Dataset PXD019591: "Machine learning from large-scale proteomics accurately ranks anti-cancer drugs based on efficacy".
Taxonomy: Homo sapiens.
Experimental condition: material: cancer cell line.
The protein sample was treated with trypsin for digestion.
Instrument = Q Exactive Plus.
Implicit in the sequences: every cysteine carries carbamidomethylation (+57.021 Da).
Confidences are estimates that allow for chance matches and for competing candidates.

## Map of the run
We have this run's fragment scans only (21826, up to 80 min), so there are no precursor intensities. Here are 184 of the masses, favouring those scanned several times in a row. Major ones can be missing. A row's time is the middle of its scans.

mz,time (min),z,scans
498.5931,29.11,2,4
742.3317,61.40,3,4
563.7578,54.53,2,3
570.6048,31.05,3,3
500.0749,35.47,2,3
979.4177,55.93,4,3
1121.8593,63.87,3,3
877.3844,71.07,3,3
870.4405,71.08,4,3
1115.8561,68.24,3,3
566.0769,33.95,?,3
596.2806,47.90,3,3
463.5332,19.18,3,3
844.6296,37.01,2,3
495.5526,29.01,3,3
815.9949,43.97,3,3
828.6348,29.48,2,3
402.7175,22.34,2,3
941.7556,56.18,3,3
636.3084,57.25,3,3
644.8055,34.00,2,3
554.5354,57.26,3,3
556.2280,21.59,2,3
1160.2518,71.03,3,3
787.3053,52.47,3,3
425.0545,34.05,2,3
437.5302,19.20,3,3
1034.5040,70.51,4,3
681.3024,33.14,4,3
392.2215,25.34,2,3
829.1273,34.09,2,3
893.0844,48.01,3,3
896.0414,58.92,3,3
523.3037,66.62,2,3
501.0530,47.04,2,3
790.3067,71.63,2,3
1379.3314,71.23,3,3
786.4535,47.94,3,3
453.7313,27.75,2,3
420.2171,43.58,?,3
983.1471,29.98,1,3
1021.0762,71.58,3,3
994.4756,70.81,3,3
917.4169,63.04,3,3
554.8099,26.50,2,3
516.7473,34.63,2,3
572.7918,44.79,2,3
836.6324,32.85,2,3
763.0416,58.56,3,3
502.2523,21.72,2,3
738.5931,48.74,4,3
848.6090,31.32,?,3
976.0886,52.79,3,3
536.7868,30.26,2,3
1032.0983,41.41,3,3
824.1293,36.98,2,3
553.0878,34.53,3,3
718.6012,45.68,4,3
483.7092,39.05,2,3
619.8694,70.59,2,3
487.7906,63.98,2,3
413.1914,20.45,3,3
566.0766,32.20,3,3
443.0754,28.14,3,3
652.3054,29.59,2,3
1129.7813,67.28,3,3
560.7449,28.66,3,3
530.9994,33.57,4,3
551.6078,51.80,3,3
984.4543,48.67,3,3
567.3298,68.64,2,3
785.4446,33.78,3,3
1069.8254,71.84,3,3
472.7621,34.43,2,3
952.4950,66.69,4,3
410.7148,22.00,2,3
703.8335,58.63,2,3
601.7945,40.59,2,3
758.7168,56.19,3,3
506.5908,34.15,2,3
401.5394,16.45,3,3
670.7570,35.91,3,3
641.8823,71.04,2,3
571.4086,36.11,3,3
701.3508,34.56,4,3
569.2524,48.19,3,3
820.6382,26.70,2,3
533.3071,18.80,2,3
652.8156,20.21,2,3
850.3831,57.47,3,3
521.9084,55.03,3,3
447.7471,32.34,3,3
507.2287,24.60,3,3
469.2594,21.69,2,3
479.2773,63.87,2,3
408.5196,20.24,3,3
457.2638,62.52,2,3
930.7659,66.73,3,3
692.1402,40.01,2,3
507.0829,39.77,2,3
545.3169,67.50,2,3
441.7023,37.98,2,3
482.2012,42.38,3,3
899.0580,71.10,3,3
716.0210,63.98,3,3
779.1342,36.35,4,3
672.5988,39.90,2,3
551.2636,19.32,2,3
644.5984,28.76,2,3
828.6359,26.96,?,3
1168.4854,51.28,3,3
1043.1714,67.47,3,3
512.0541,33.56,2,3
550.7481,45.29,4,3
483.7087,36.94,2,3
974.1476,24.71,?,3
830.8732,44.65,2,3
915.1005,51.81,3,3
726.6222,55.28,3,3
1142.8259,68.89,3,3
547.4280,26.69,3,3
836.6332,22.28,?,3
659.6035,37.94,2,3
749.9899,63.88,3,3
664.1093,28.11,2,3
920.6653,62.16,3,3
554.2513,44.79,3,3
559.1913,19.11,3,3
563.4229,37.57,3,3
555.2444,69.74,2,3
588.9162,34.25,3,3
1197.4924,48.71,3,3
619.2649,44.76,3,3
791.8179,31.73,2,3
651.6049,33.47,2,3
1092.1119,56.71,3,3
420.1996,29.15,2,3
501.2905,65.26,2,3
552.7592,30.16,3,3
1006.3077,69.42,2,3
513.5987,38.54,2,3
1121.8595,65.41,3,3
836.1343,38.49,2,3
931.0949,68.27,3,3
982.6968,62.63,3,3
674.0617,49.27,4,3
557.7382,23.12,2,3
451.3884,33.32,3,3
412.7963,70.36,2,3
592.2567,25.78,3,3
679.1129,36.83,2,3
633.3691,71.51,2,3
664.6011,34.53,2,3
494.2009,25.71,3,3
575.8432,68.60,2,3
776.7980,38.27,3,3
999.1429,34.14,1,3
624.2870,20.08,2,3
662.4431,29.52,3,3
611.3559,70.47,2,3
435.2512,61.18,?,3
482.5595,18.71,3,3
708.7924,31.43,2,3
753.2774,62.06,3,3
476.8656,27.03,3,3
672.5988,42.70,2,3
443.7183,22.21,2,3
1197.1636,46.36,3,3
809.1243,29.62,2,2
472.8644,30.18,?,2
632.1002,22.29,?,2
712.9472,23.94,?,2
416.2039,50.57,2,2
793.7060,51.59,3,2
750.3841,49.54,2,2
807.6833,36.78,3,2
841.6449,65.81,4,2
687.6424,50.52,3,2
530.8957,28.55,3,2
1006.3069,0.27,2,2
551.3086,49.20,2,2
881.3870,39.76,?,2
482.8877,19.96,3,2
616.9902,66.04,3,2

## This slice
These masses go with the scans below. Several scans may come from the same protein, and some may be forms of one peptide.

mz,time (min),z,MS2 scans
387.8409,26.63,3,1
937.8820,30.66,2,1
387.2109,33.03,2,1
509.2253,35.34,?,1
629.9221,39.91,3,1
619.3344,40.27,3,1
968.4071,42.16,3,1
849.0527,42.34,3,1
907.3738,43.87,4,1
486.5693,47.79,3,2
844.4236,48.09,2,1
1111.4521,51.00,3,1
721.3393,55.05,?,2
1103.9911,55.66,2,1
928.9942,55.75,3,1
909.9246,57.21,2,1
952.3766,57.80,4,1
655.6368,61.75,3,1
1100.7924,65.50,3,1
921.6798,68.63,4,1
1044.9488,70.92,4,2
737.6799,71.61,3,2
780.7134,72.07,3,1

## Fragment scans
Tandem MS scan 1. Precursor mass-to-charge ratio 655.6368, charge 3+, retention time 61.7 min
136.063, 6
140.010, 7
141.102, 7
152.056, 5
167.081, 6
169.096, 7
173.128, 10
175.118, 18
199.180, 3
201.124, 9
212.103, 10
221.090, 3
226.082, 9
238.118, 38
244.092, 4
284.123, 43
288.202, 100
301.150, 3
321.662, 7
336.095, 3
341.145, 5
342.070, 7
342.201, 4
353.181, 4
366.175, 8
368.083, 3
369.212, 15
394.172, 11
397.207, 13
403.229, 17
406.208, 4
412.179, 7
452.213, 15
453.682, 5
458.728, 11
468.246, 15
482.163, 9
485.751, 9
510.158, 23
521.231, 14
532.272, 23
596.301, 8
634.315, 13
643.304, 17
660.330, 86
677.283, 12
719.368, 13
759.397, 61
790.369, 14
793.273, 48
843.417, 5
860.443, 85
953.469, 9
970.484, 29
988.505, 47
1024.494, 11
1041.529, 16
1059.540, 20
Proposed peptides:
  SSS(+79.97)PAPADIAQTVQEDLR (0.60)
  S(+79.97)SSPAPADIAQTVQEDLR (0.25)
  SS(+79.97)SPAPADIAQTVQEDLR (0.15)
From: Ras GTPase-activating protein-binding protein 1 (G3BP1, Q13283)
Annotated peaks (best match):
ion	m/z
internal PA-CO	141.102
internal PA	169.096
internal TV-CO	173.128
y1	175.118
internal TV	201.124
b3-H3PO4	244.092
internal PAD	284.123
y2	288.202
internal AQT	301.150
y5-H2O++	321.662
internal S(+79.97)PA	336.095
b4-H3PO4	341.145
b3	342.070
internal PADI	397.207
y3	403.229
b5-H3PO4	412.179
internal PAPAD	452.213
internal PADIA	468.246
a5	482.163
y8-H2O++	485.751
b5	510.158
y4	532.272
internal PADIAQ	596.301
y5-NH3	643.304
y5	660.330
y13-H2O++	719.368
y6	759.397
b8	793.273
y7-NH3	843.417
y7	860.443
y8-H2O	970.484
y8	988.505
y9-H2O	1041.529
y9	1059.540

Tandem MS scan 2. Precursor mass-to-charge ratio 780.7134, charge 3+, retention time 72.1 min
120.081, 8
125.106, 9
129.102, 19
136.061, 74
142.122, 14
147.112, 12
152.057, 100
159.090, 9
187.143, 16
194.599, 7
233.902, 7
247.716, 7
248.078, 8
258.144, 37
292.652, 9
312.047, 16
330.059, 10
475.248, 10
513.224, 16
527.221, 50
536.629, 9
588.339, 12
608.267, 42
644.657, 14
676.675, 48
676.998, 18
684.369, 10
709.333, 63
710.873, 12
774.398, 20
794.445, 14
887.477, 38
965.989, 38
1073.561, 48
Proposed peptides:
  LTPPESQS(+79.97)PLHWLADLAEQK (0.65)
  LTPPES(+79.97)QSPLHWLADLAEQK (0.15)
  LT(+79.97)PPESQSPLHWLADLAEQK (0.05)
From: Probable JmjC domain-containing histone demethylation protein 2C (JMJD1C, Q15652)
Annotated peaks (best match):
ion	m/z
y1-H2O	129.102
y1	147.112
immonium W	159.090
a2	187.143
y2-NH3	258.144
y4	475.248
y5	588.339
y18+++	709.333
y12++	710.873
y7	774.398
y8	887.477
y17-H3PO4++	965.989
y9	1073.561

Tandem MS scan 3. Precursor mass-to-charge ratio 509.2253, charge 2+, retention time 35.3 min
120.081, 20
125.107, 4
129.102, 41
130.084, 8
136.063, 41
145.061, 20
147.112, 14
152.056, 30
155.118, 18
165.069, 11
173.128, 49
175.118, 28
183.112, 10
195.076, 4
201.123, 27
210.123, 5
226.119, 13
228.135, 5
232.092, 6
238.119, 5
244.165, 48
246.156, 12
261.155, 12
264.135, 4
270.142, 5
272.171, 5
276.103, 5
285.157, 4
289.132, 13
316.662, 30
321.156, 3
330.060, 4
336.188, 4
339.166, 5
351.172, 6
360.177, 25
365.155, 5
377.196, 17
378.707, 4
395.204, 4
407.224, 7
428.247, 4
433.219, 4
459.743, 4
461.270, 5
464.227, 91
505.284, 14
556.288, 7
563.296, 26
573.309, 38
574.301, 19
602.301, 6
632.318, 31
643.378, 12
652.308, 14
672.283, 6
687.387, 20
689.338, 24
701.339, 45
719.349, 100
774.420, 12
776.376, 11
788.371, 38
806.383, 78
Proposed peptides:
  LSSS(+79.97)VSAMR (0.98)
From: CLIP-associating protein 2 (CLASP2, O75122)
Annotated peaks:
ion	m/z
a2	173.128
y1	175.118
b2-H2O	183.112
b2	201.123
b3-H2O	270.142
y2-NH3	289.132
y6-H3PO4++	316.662
y3	377.196
y4	464.227
y5	563.296
y6-H3PO4	632.318
y7-H3PO4	719.349
y8-H3PO4	806.383

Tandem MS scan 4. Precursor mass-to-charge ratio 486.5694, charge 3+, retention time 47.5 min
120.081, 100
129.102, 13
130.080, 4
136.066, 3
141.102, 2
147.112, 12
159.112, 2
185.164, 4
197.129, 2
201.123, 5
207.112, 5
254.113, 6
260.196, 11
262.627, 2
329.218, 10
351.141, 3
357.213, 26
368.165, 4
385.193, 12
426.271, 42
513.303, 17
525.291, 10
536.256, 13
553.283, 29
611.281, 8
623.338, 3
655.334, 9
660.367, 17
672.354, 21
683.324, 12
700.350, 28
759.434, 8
Proposed peptides:
  NNRPAFFSPS(+79.97)LK (0.98)
From: Uncharacterized protein KIAA0930 (KIAA0930, Q6ICG6)
Annotated peaks:
ion	m/z
immonium F	120.081
y1-H2O	129.102
y1	147.112
y4-NH3++	254.113
y2	260.196
y4++	262.627
y3-H3PO4	329.218
b3-NH3	368.165
b3	385.193
y4-H3PO4	426.271
y5-H3PO4	513.303
a5	525.291
b5-NH3	536.256
b5	553.283
y5	611.281
y11-H3PO4++	623.338
y6-H3PO4	660.367
a6	672.354
b6-NH3	683.324
b6	700.350

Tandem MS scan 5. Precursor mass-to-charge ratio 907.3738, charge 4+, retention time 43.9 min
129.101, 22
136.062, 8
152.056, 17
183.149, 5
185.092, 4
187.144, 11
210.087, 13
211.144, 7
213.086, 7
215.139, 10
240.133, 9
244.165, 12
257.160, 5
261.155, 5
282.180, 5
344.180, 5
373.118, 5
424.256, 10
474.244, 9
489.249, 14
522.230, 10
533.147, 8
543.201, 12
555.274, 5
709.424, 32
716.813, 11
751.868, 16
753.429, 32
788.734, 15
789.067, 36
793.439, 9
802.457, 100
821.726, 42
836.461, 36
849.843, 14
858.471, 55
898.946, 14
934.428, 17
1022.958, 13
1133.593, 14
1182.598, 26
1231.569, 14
Proposed peptides:
  TLETQPLAPDCCPSDQDPAPAHPS(+79.97)PHAS(+79.97)PMNK (0.55)
From: Telomerase Cajal body protein 1 (WRAP53, Q9BUR4), if the peptide is right
Annotated peaks:
ion	m/z
y1-H2O	129.101
a2	187.144
b2	215.139
y2	261.155
b3	344.180
y4	489.249
b5-H2O	555.274
y13-H3PO4++	716.813
y15++	849.843

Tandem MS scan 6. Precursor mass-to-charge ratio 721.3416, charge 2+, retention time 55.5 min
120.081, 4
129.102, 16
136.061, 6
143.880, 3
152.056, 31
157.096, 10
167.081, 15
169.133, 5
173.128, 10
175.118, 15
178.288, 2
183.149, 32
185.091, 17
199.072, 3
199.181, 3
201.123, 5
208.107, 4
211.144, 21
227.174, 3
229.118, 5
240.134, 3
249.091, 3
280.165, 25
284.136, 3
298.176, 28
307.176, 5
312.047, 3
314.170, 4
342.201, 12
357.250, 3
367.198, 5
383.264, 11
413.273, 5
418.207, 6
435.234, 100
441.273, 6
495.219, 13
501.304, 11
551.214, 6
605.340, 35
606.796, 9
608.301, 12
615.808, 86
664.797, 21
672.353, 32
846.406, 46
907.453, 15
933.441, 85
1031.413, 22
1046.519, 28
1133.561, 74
Proposed peptides:
  LPSLSGS(+79.97)DGIPYR (0.95)
From: Ephrin type-A receptor 1 (EPHA1, P21709)
Annotated peaks:
ion	m/z
internal PS-CO	157.096
internal PS-H2O	167.081
internal SL-CO	173.128
y1	175.118
a2	183.149
internal PS	185.091
internal SL	201.123
b2	211.144
b3-H2O	280.165
b3	298.176
y3-NH3	418.207
y3	435.234
y5	605.340
y12-H3PO4++	615.808
y12++	664.797
prec-H3PO4++	672.353
y8-H3PO4	846.406
y9-H3PO4	933.441
y9	1031.413
y10-H3PO4	1046.519
y11-H3PO4	1133.561

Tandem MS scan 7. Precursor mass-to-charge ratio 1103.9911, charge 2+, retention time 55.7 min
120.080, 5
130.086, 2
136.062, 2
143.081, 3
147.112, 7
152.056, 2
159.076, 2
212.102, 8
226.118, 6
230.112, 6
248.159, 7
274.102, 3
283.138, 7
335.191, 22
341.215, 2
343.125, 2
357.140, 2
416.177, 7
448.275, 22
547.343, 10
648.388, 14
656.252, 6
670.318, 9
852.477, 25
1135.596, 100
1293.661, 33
Proposed peptides:
  AASADS(+79.97)TTEGTPADGFTVLSTK (0.40)
  AASADST(+79.97)TEGTPADGFTVLSTK (0.35)
  AASADSTT(+79.97)EGTPADGFTVLSTK (0.20)
From: Core histone macro-H2A.1 (MACROH2A1, O75367)
Annotated peaks (best match):
ion	m/z
immonium F	120.080
y1-NH3	130.086
b2	143.081
y1	147.112
internal AS	159.076
b3-H2O	212.102
b3	230.112
y2	248.159
internal SAD	274.102
b4-H2O	283.138
y3	335.191
b5	416.177
y4	448.275
y5	547.343
y6	648.388
y8	852.477
y11	1135.596
y13	1293.661

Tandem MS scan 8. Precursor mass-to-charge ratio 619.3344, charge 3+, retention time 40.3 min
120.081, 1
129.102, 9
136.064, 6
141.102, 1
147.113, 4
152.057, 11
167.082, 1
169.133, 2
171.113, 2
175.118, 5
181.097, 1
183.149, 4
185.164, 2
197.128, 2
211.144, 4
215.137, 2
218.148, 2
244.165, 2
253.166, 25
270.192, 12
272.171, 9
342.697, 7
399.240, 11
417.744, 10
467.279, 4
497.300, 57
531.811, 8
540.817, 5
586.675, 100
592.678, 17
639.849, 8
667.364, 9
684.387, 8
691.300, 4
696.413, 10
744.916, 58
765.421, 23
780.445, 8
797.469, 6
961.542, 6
Proposed peptides:
  LRPITDS(+79.97)PVLGAQRPR (0.98)
From: Methionine adenosyltransferase 2 subunit beta (MAT2B, Q9NZL9)
Annotated peaks:
ion	m/z
internal PV-CO	169.133
internal LG	171.113
y1	175.118
internal PI-CO	183.149
internal PV	197.128
internal PI	211.144
internal IT	215.137
b2-NH3	253.166
b2	270.192
y2	272.171
y6++	342.697
y7++	399.240
y9++	497.300
y10-H3PO4++	531.811
prec-H3PO4+++	586.675
y12-H3PO4++	639.849
y6-NH3	667.364
y6	684.387
y14-H3PO4++	744.916
b7-H3PO4	765.421
y7-NH3	780.445
y7	797.469
b9-H3PO4	961.542

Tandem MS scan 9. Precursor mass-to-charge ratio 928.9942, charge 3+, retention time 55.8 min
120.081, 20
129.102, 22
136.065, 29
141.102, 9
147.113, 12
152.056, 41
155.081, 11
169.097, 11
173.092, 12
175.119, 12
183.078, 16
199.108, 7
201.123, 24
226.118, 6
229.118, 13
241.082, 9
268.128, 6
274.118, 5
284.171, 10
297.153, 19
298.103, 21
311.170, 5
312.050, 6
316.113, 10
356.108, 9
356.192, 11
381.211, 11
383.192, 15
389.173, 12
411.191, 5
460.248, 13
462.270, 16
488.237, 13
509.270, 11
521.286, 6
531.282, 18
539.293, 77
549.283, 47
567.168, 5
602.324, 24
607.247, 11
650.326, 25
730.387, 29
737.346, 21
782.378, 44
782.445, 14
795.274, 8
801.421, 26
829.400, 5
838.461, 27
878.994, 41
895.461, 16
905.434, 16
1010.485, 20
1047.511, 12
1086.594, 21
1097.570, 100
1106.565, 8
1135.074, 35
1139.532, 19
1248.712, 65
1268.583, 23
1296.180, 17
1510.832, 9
Proposed peptides:
  EADIDS(+79.97)S(+79.97)DES(+79.97)DIEEDIDQPSAHK (0.85)
From: Cleavage and polyadenylation specificity factor subunit 2 (CPSF2, Q9P2I0)
Annotated peaks:
ion	m/z
y1-H2O	129.102
y1	147.113
a2	173.092
b2-H2O	183.078
y2	284.171
b3-H2O	298.103
b3	316.113
b4-H2O	411.191
y5-H2O	521.286
y5	539.293
y6-NH3	650.326
y7	782.378
y8	895.461
y9	1010.485
y10	1139.532
y11	1268.583

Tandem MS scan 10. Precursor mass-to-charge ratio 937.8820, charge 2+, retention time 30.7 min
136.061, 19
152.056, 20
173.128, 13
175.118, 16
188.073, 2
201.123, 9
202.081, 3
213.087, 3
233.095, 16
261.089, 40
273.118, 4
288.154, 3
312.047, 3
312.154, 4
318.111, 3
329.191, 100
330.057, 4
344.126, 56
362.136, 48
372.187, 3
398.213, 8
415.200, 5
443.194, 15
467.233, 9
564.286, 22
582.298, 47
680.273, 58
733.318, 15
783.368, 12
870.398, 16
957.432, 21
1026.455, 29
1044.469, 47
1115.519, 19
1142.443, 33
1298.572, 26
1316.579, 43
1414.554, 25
Proposed peptides:
  METVSNASSSSNPSS(+79.97)PGR (0.98)
From: Sister chromatid cohesion protein PDS5 homolog B (PDS5B, Q9NTI5)
Annotated peaks:
ion	m/z
internal TV-CO	173.128
y1	175.118
internal TV	201.123
internal SN	202.081
a2	233.095
b2	261.089
internal SNA	273.118
internal TVS	288.154
y3	329.191
b3-H2O	344.126
b3	362.136
internal VSNA	372.187
y4-H3PO4	398.213
b4-H2O	443.194
y6-H3PO4	582.298
y6	680.273
b7	733.318
y8-H3PO4	783.368
y9-H3PO4	870.398
y10-H3PO4	957.432
y11-H3PO4	1044.469
y11	1142.443
y14-H3PO4	1316.579
y14	1414.554

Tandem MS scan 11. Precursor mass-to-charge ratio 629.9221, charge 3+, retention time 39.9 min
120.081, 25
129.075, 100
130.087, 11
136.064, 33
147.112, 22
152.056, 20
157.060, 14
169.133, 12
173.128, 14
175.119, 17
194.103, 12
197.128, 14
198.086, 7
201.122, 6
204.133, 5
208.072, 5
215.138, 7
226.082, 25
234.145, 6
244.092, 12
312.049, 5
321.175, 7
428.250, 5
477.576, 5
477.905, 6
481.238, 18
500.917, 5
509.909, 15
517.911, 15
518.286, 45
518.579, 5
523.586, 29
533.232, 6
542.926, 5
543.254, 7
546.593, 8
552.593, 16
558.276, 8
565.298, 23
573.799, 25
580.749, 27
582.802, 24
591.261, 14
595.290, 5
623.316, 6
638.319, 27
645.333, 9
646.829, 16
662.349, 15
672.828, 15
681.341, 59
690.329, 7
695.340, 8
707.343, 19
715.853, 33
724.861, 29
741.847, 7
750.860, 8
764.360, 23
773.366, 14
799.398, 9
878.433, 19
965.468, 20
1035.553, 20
Proposed peptides:
  S(+79.97)SSSS(+79.97)QESLNRPFSSK (0.45)
  SS(+79.97)SSS(+79.97)QESLNRPFSSK (0.40)
  SSS(+79.97)SS(+79.97)QESLNRPFSSK (0.05)
From: CLIP-associating protein 2 (CLASP2, O75122)
Annotated peaks (best match):
ion	m/z
immonium F	120.081
y1-NH3	130.087
y1	147.112
b2-H3PO4	157.060
y2	234.145
b3-H3PO4	244.092
y3	321.175
y9++	518.286
y5	565.298
y10-H2O++	573.799
y10++	582.802
y11-NH3++	638.319
y11++	646.829
y12-H3PO4++	681.341
y13-H3PO4++	724.861
y9	1035.553

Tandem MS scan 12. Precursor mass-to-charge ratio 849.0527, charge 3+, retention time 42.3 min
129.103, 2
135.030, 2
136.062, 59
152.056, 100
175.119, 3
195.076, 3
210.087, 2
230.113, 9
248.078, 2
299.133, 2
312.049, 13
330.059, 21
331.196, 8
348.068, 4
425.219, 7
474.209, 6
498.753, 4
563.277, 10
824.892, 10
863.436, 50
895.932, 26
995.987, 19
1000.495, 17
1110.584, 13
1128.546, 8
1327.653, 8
Proposed peptides:
  TQS(+79.97)SASLAASYAAQQHPQAAASYR (0.65)
  TQSS(+79.97)ASLAASYAAQQHPQAAASYR (0.20)
From: RNA-binding protein 14 (RBM14, Q96PK6)
Annotated peaks (best match):
ion	m/z
y1	175.119
b2	230.113
b3-H3PO4	299.133
y3	425.219
y15++	824.892
y8	863.436
y17++	895.932
y19++	995.987
y9	1000.495
y10	1128.546
y12	1327.653

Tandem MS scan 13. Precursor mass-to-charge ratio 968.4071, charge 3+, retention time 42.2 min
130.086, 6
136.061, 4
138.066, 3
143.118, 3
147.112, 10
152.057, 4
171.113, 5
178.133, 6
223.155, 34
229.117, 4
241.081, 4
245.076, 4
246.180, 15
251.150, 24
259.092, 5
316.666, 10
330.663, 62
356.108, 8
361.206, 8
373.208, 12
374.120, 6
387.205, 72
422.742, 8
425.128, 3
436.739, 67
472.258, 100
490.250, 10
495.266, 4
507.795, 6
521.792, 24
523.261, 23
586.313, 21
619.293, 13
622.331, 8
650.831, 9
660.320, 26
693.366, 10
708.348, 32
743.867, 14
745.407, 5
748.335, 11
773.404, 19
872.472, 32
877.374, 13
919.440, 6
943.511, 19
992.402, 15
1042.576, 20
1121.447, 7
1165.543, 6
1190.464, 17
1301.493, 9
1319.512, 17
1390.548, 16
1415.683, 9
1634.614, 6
Proposed peptides:
  HISGQHLVAVEEDAES(+79.97)EDEEEEDVK (0.99)
From: Nucleophosmin (NPM1, P06748)
Annotated peaks:
ion	m/z
y1-NH3	130.086
internal VA-CO	143.118
y1	147.112
internal VA	171.113
a2	223.155
internal VE	229.117
internal EE-H2O	241.081
internal ED	245.076
y2	246.180
b2	251.150
internal EE	259.092
b6++	330.663
internal EED-H2O	356.108
y3	361.206
internal EED	374.120
b7++	387.205
b8++	436.739
b9++	472.258
y4	490.250
a5	495.266
b10++	521.792
b5	523.261
b11++	586.313
y5	619.293
b12++	650.831
b6	660.320
b13++	708.348
b14++	743.867
a7	745.407
y6	748.335
b7	773.404
b8	872.472
y7	877.374
b9	943.511
y8	992.402
b10	1042.576
y9	1121.447
y10-H3PO4	1190.464
y11-H3PO4	1319.512
y12-H3PO4	1390.548
b13	1415.683
y14-H3PO4	1634.614

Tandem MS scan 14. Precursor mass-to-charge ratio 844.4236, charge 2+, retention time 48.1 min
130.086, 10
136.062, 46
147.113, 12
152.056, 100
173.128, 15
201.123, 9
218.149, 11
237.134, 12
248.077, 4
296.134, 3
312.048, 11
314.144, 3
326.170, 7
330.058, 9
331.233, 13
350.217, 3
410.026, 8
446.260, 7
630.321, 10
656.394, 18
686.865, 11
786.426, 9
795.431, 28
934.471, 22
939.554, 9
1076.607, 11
Proposed peptides:
  SIQGQHTIS(+79.97)PLDLAK (0.85)
  SIQGQHT(+79.97)ISPLDLAK (0.15)
From: Poly(rC)-binding protein 1 (PCBP1, Q15365)
Annotated peaks (best match):
ion	m/z
y1-NH3	130.086
y1	147.113
a2	173.128
b2	201.123
y2	218.149
internal QGQ	314.144
internal PLD	326.170
y3	331.233
y4	446.260
b12-H3PO4++	630.321
y6	656.394
b13-H3PO4++	686.865
prec-H3PO4++	795.431
b9-H3PO4	934.471
y9-H3PO4	939.554
y10-H3PO4	1076.607

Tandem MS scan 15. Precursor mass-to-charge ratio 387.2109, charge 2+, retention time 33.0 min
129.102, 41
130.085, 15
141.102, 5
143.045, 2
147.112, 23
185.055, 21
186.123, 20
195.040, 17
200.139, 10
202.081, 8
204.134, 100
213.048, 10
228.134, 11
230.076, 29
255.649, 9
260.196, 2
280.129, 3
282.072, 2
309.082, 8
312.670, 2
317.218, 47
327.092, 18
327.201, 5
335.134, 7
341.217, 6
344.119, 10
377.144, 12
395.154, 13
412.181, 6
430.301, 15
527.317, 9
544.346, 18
Proposed peptides:
  DNNLLGK (0.99)
From: Heat shock cognate 71 kDa protein (HSPA8, P11142) (or a close relative)
Annotated peaks:
ion	m/z
y1-H2O	129.102
y1-NH3	130.085
y1	147.112
y2-H2O	186.123
internal NL-CO	200.139
a2	202.081
y2	204.134
b2-NH3	213.048
internal NL	228.134
b2	230.076
y3	317.218
b3-NH3	327.092
internal NLL	341.217
b3	344.119
y4	430.301
y5-NH3	527.317
y5	544.346

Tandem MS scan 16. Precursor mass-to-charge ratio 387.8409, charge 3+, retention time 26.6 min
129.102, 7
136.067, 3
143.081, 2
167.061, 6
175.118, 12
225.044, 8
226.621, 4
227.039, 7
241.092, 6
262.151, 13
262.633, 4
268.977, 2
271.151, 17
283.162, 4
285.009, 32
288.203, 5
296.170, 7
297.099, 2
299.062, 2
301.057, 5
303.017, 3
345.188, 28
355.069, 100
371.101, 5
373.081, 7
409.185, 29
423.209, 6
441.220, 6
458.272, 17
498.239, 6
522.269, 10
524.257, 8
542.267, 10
Proposed peptides:
  RNS(+79.97)TTIM(+15.99)SR (0.55)
  RNST(+79.97)TIM(+15.99)SR (0.25)
  RNSTT(+79.97)IM(+15.99)SR (0.15)
From: PABIR family member 2 (PABIR2, Q7Z309)
Annotated peaks (best match):
ion	m/z
y1	175.118
y2	262.151
b2	271.151
y3-CH4SO	345.188
y3	409.185
b4-H3PO4	441.220
y4-CH4SO	458.272
y4	522.269
b5-H3PO4	542.267

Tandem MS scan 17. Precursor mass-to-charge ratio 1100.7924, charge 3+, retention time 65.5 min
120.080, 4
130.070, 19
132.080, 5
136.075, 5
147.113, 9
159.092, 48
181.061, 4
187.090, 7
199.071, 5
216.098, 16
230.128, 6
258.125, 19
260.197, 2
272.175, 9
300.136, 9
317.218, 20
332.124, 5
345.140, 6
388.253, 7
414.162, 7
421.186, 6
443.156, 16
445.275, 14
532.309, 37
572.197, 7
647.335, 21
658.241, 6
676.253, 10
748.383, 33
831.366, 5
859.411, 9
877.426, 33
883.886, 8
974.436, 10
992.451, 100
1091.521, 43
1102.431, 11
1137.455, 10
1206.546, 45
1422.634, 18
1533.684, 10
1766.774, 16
Proposed peptides:
  WAYNNSDGGTAWISQES(+79.97)FDVDETDSGAGLK (0.80)
  WAYNNSDGGTAWIS(+79.97)QESFDVDETDSGAGLK (0.15)
From: DNA fragmentation factor subunit alpha (DFFA, O00273)
Annotated peaks (best match):
ion	m/z
immonium F	120.080
immonium Y	136.075
y1	147.113
immonium W	159.092
internal SQ	216.098
a2	230.128
b2	258.125
y2	260.197
y3	317.218
internal SQE	345.140
y4	388.253
b3	421.186
y5	445.275
y6	532.309
y7	647.335
y8	748.383
y9-H2O	859.411
y9	877.426
y17-H3PO4++	883.886
y10-H2O	974.436
y10	992.451
y11	1091.521
b11	1137.455
y12	1206.546
y14-H3PO4	1422.634
y17-H3PO4	1766.774

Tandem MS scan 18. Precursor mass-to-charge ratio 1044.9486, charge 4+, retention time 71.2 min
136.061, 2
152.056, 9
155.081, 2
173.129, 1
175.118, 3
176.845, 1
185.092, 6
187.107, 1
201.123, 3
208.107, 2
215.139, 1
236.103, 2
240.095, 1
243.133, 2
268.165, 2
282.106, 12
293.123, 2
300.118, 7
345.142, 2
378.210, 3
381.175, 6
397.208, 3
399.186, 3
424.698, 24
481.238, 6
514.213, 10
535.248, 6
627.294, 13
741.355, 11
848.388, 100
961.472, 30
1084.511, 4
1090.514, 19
Proposed peptides:
  DPSVDITQDLVDESEEERFDDMSS(+79.97)PGLELPSCELSR (0.60)
  DPSVDITQDLVDESEEERFDDMS(+79.97)SPGLELPSCELSR (0.15)
  DPSVDITQDLVDES(+79.97)EEERFDDMSSPGLELPSCELSR (0.15)
From: Serine/threonine-protein phosphatase 4 regulatory subunit 3A (PPP4R3A, Q6IN85)
Annotated peaks (best match):
ion	m/z
internal PG	155.081
internal LS-CO	173.129
y1	175.118
a2	185.092
internal SV	187.107
internal LS	201.123
internal IT	215.139
internal LE	243.133
internal PGL	268.165
b3-H2O	282.106
b3	300.118
b4-H2O	381.175
internal PGLE	397.208
b4	399.186
y7++	424.698
y8++	481.238
b5	514.213
b6	627.294
y7	848.388
y8	961.472
b10	1084.511
y9	1090.514

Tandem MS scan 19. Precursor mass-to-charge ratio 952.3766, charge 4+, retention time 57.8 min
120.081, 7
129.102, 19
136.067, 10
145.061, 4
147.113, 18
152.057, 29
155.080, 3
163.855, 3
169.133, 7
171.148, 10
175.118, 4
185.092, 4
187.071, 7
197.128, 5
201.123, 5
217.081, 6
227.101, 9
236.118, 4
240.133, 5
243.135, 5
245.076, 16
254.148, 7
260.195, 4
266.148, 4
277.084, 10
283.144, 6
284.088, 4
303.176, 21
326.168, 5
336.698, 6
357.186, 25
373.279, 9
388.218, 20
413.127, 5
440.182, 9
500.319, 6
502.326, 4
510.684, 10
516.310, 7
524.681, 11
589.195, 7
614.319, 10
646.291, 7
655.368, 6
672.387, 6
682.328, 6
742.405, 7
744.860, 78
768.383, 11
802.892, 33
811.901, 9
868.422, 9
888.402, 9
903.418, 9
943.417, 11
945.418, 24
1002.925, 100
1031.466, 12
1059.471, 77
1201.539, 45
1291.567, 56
Proposed peptides:
  M(+15.99)ES(+79.97)EGGADDSAEEGDLLDDDDNEDRGDDQLELIK (0.60)
  M(+15.99)ESEGGADDS(+79.97)AEEGDLLDDDDNEDRGDDQLELIK (0.30)
From: Heterogeneous nuclear ribonucleoproteins C1/C2 (HNRNPC, P07910)
Annotated peaks (best match):
ion	m/z
y1-H2O	129.102
y1	147.113
y2	260.195
b2	277.084
y3	373.279
y4	502.326
b6-H3PO4	589.195
y16++	945.418
y17++	1002.925
y18++	1059.471

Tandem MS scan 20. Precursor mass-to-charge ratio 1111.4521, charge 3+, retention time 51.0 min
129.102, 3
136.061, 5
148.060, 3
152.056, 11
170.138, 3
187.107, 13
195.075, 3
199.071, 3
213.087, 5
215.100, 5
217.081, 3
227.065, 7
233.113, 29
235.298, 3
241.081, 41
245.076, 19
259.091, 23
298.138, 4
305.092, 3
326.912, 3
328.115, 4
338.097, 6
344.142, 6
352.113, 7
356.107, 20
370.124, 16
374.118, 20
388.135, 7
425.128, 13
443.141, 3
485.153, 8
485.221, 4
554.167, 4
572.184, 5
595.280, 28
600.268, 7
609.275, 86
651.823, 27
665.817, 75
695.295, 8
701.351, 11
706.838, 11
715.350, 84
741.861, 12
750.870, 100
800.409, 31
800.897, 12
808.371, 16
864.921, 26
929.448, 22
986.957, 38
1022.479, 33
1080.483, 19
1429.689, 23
Proposed peptides:
  CGSGPVHISGQHLVAVEEDAES(+79.97)EDEEEEDV (0.90)
From: Nucleophosmin (NPM1, P06748)
Annotated peaks:
ion	m/z
y2-H2O	215.100
internal ED-CO	217.081
internal ED-H2O	227.065
y2	233.113
internal EE-H2O	241.081
internal ED	245.076
internal EE	259.091
b3	305.092
y3-H2O	344.142
internal EED-H2O	356.107
internal EEE-H2O	370.124
internal EED	374.118
internal EEE	388.135
b12-H2O++	600.268
b12++	609.275
b13++	665.817
b7	695.295
b14-NH3++	706.838
b14++	715.350
b15-H2O++	741.861
b15++	750.870
b16++	800.409
b8	808.371
b17++	864.921
b18++	929.448
b19++	986.957
b20++	1022.479
b11	1080.483
b14	1429.689

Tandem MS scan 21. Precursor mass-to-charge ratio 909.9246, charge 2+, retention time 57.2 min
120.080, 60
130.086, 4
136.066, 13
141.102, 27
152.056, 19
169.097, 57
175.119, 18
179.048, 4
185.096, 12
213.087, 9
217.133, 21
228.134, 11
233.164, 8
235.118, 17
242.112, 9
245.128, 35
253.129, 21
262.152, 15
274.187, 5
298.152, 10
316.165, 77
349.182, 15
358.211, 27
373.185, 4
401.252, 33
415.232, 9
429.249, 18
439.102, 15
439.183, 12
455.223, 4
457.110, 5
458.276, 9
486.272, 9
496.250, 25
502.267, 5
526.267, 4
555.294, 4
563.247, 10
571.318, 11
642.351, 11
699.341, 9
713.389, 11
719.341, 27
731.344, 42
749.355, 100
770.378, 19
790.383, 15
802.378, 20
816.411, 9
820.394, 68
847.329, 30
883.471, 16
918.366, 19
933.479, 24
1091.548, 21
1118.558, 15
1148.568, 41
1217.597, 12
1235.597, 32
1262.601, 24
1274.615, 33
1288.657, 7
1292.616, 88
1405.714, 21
Proposed peptides:
  APFLGSGGTIAPSS(+79.97)FSSR (0.50)
  APFLGSGGTIAPS(+79.97)SFSSR (0.50)
From: Serine/threonine-protein kinase Nek1 (NEK1, Q96PY6)
Annotated peaks (best match):
ion	m/z
immonium F	120.080
a2	141.102
b2	169.097
y1	175.119
y2-NH3	245.128
y2	262.152
b3-H2O	298.152
b3	316.165
y3	349.182
internal PFL	358.211
a4	401.252
internal PFLG	415.232
b4	429.249
a5	458.276
b5	486.272
y4	496.250
internal PFLGS	502.267
b6-H2O	555.294
y7-H3PO4	749.355
b9-H2O	770.378
y8-H3PO4	820.394
y7	847.329
b10-H2O	883.471
y8	918.366
y9-H3PO4	933.479
y11-H3PO4	1091.548
y12-H3PO4	1148.568
y13-H3PO4	1235.597
y14-H3PO4	1292.616
y15-H3PO4	1405.714

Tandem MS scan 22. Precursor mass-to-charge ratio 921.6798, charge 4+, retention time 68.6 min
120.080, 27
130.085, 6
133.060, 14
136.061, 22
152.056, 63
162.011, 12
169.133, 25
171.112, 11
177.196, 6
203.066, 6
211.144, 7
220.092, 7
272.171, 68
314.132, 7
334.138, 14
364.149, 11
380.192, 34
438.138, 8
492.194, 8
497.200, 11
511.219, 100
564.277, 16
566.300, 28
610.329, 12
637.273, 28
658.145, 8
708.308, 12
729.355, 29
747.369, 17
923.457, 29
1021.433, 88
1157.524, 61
Proposed peptides:
  GGATPLSYPSPGPQPPGPSWTATFDPVPTDAPTS(+79.97)PR (0.55)
From: Serine/threonine-protein phosphatase 6 regulatory subunit 1 (PPP6R1, Q9UPN7), if the peptide is right
Annotated peaks:
ion	m/z
immonium F	120.080
internal PL	211.144
y3++	220.092
y2	272.171
internal TFD	364.149
internal PGPQ	380.192
y9++	511.219
internal PSPGPQ	564.277
b7-H2O	566.300
y6-H3PO4	610.329
y5	637.273
y6	708.308
b8-H2O	729.355
b8	747.369
y9-H3PO4	923.457
y9	1021.433

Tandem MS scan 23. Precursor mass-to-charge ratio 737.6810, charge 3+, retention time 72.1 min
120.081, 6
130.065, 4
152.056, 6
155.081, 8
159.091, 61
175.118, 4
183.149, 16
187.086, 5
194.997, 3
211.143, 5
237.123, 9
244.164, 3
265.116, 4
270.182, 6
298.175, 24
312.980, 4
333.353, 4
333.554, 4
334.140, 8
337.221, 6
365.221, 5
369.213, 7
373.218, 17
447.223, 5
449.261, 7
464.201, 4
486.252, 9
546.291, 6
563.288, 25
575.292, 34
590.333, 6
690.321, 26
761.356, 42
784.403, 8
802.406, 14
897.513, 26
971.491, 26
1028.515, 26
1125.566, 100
Proposed peptides:
  TYS(+79.97)LVGQAWPGPLADMAPTR (0.95)
From: Linker for activation of T-cells family member 2 (LAT2, Q9GZY6)
Annotated peaks:
ion	m/z
internal PG	155.081
immonium W	159.091
y1	175.118
internal PL-CO	183.149
internal PL	211.143
a2	237.123
b2	265.116
internal LVG	270.182
b3-H3PO4	334.140
y3	373.218
b4-H3PO4	447.223
y9++	486.252
b5-H3PO4	546.291
y11++	563.288
y5	575.292
y6	690.321
y7	761.356
b8-H3PO4	802.406
y9	971.491
y10	1028.515
y11	1125.566

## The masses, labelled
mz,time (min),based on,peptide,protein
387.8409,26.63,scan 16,RNS(+79.97)TTIM(+15.99)SR (site uncertain),PABIR2
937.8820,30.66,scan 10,METVSNASSSSNPSS(+79.97)PGR,PDS5B
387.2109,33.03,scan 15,DNNLLGK,HSPA8 (or a close relative)
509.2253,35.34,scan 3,LSSS(+79.97)VSAMR,CLASP2
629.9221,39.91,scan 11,S(+79.97)SSSS(+79.97)QESLNRPFSSK (site uncertain),CLASP2
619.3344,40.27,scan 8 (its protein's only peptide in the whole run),LRPITDS(+79.97)PVLGAQRPR,MAT2B (rests on one peptide)
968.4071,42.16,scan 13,HISGQHLVAVEEDAES(+79.97)EDEEEEDVK,NPM1
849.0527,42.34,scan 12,TQS(+79.97)SASLAASYAAQQHPQAAASYR (site uncertain),RBM14
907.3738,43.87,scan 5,TLETQPLAPDCCPSDQDPAPAHPS(+79.97)PHAS(+79.97)PMNK (uncertain),"WRAP53, if the peptide is right"
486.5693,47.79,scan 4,NNRPAFFSPS(+79.97)LK,KIAA0930
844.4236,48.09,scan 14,SIQGQHTIS(+79.97)PLDLAK (site uncertain),PCBP1
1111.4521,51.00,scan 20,CGSGPVHISGQHLVAVEEDAES(+79.97)EDEEEEDV,NPM1
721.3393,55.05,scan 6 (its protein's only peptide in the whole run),LPSLSGS(+79.97)DGIPYR,EPHA1 (rests on one peptide)
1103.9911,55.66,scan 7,AASADS(+79.97)TTEGTPADGFTVLSTK (site uncertain),MACROH2A1
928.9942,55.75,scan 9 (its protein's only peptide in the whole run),EADIDS(+79.97)S(+79.97)DES(+79.97)DIEEDIDQPSAHK,CPSF2 (rests on one peptide)
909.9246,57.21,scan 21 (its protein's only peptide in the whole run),APFLGSGGTIAPSS(+79.97)FSSR (site uncertain),NEK1 (rests on one peptide)
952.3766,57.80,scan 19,M(+15.99)ES(+79.97)EGGADDSAEEGDLLDDDDNEDRGDDQLELIK (site uncertain),HNRNPC
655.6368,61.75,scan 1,SSS(+79.97)PAPADIAQTVQEDLR (site uncertain),G3BP1
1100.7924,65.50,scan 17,WAYNNSDGGTAWISQES(+79.97)FDVDETDSGAGLK (site uncertain),DFFA
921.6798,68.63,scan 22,GGATPLSYPSPGPQPPGPSWTATFDPVPTDAPTS(+79.97)PR (uncertain),"PPP6R1, if the peptide is right"
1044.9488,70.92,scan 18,DPSVDITQDLVDESEEERFDDMSS(+79.97)PGLELPSCELSR (site uncertain),PPP4R3A
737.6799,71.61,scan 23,TYS(+79.97)LVGQAWPGPLADMAPTR,LAT2
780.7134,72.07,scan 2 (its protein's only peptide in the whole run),LTPPESQS(+79.97)PLHWLADLAEQK (site uncertain),JMJD1C (rests on one peptide)

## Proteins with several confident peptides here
- Scans 3 and 11: 2 peptides of CLIP-associating protein 2 (CLASP2, O75122). These scans cover residues 323-338 and 582-590 of its 1294 residues.
- Scans 13 and 20: 2 peptides of Nucleophosmin (NPM1, P06748). These scans cover residues 104-134 of its 294 residues.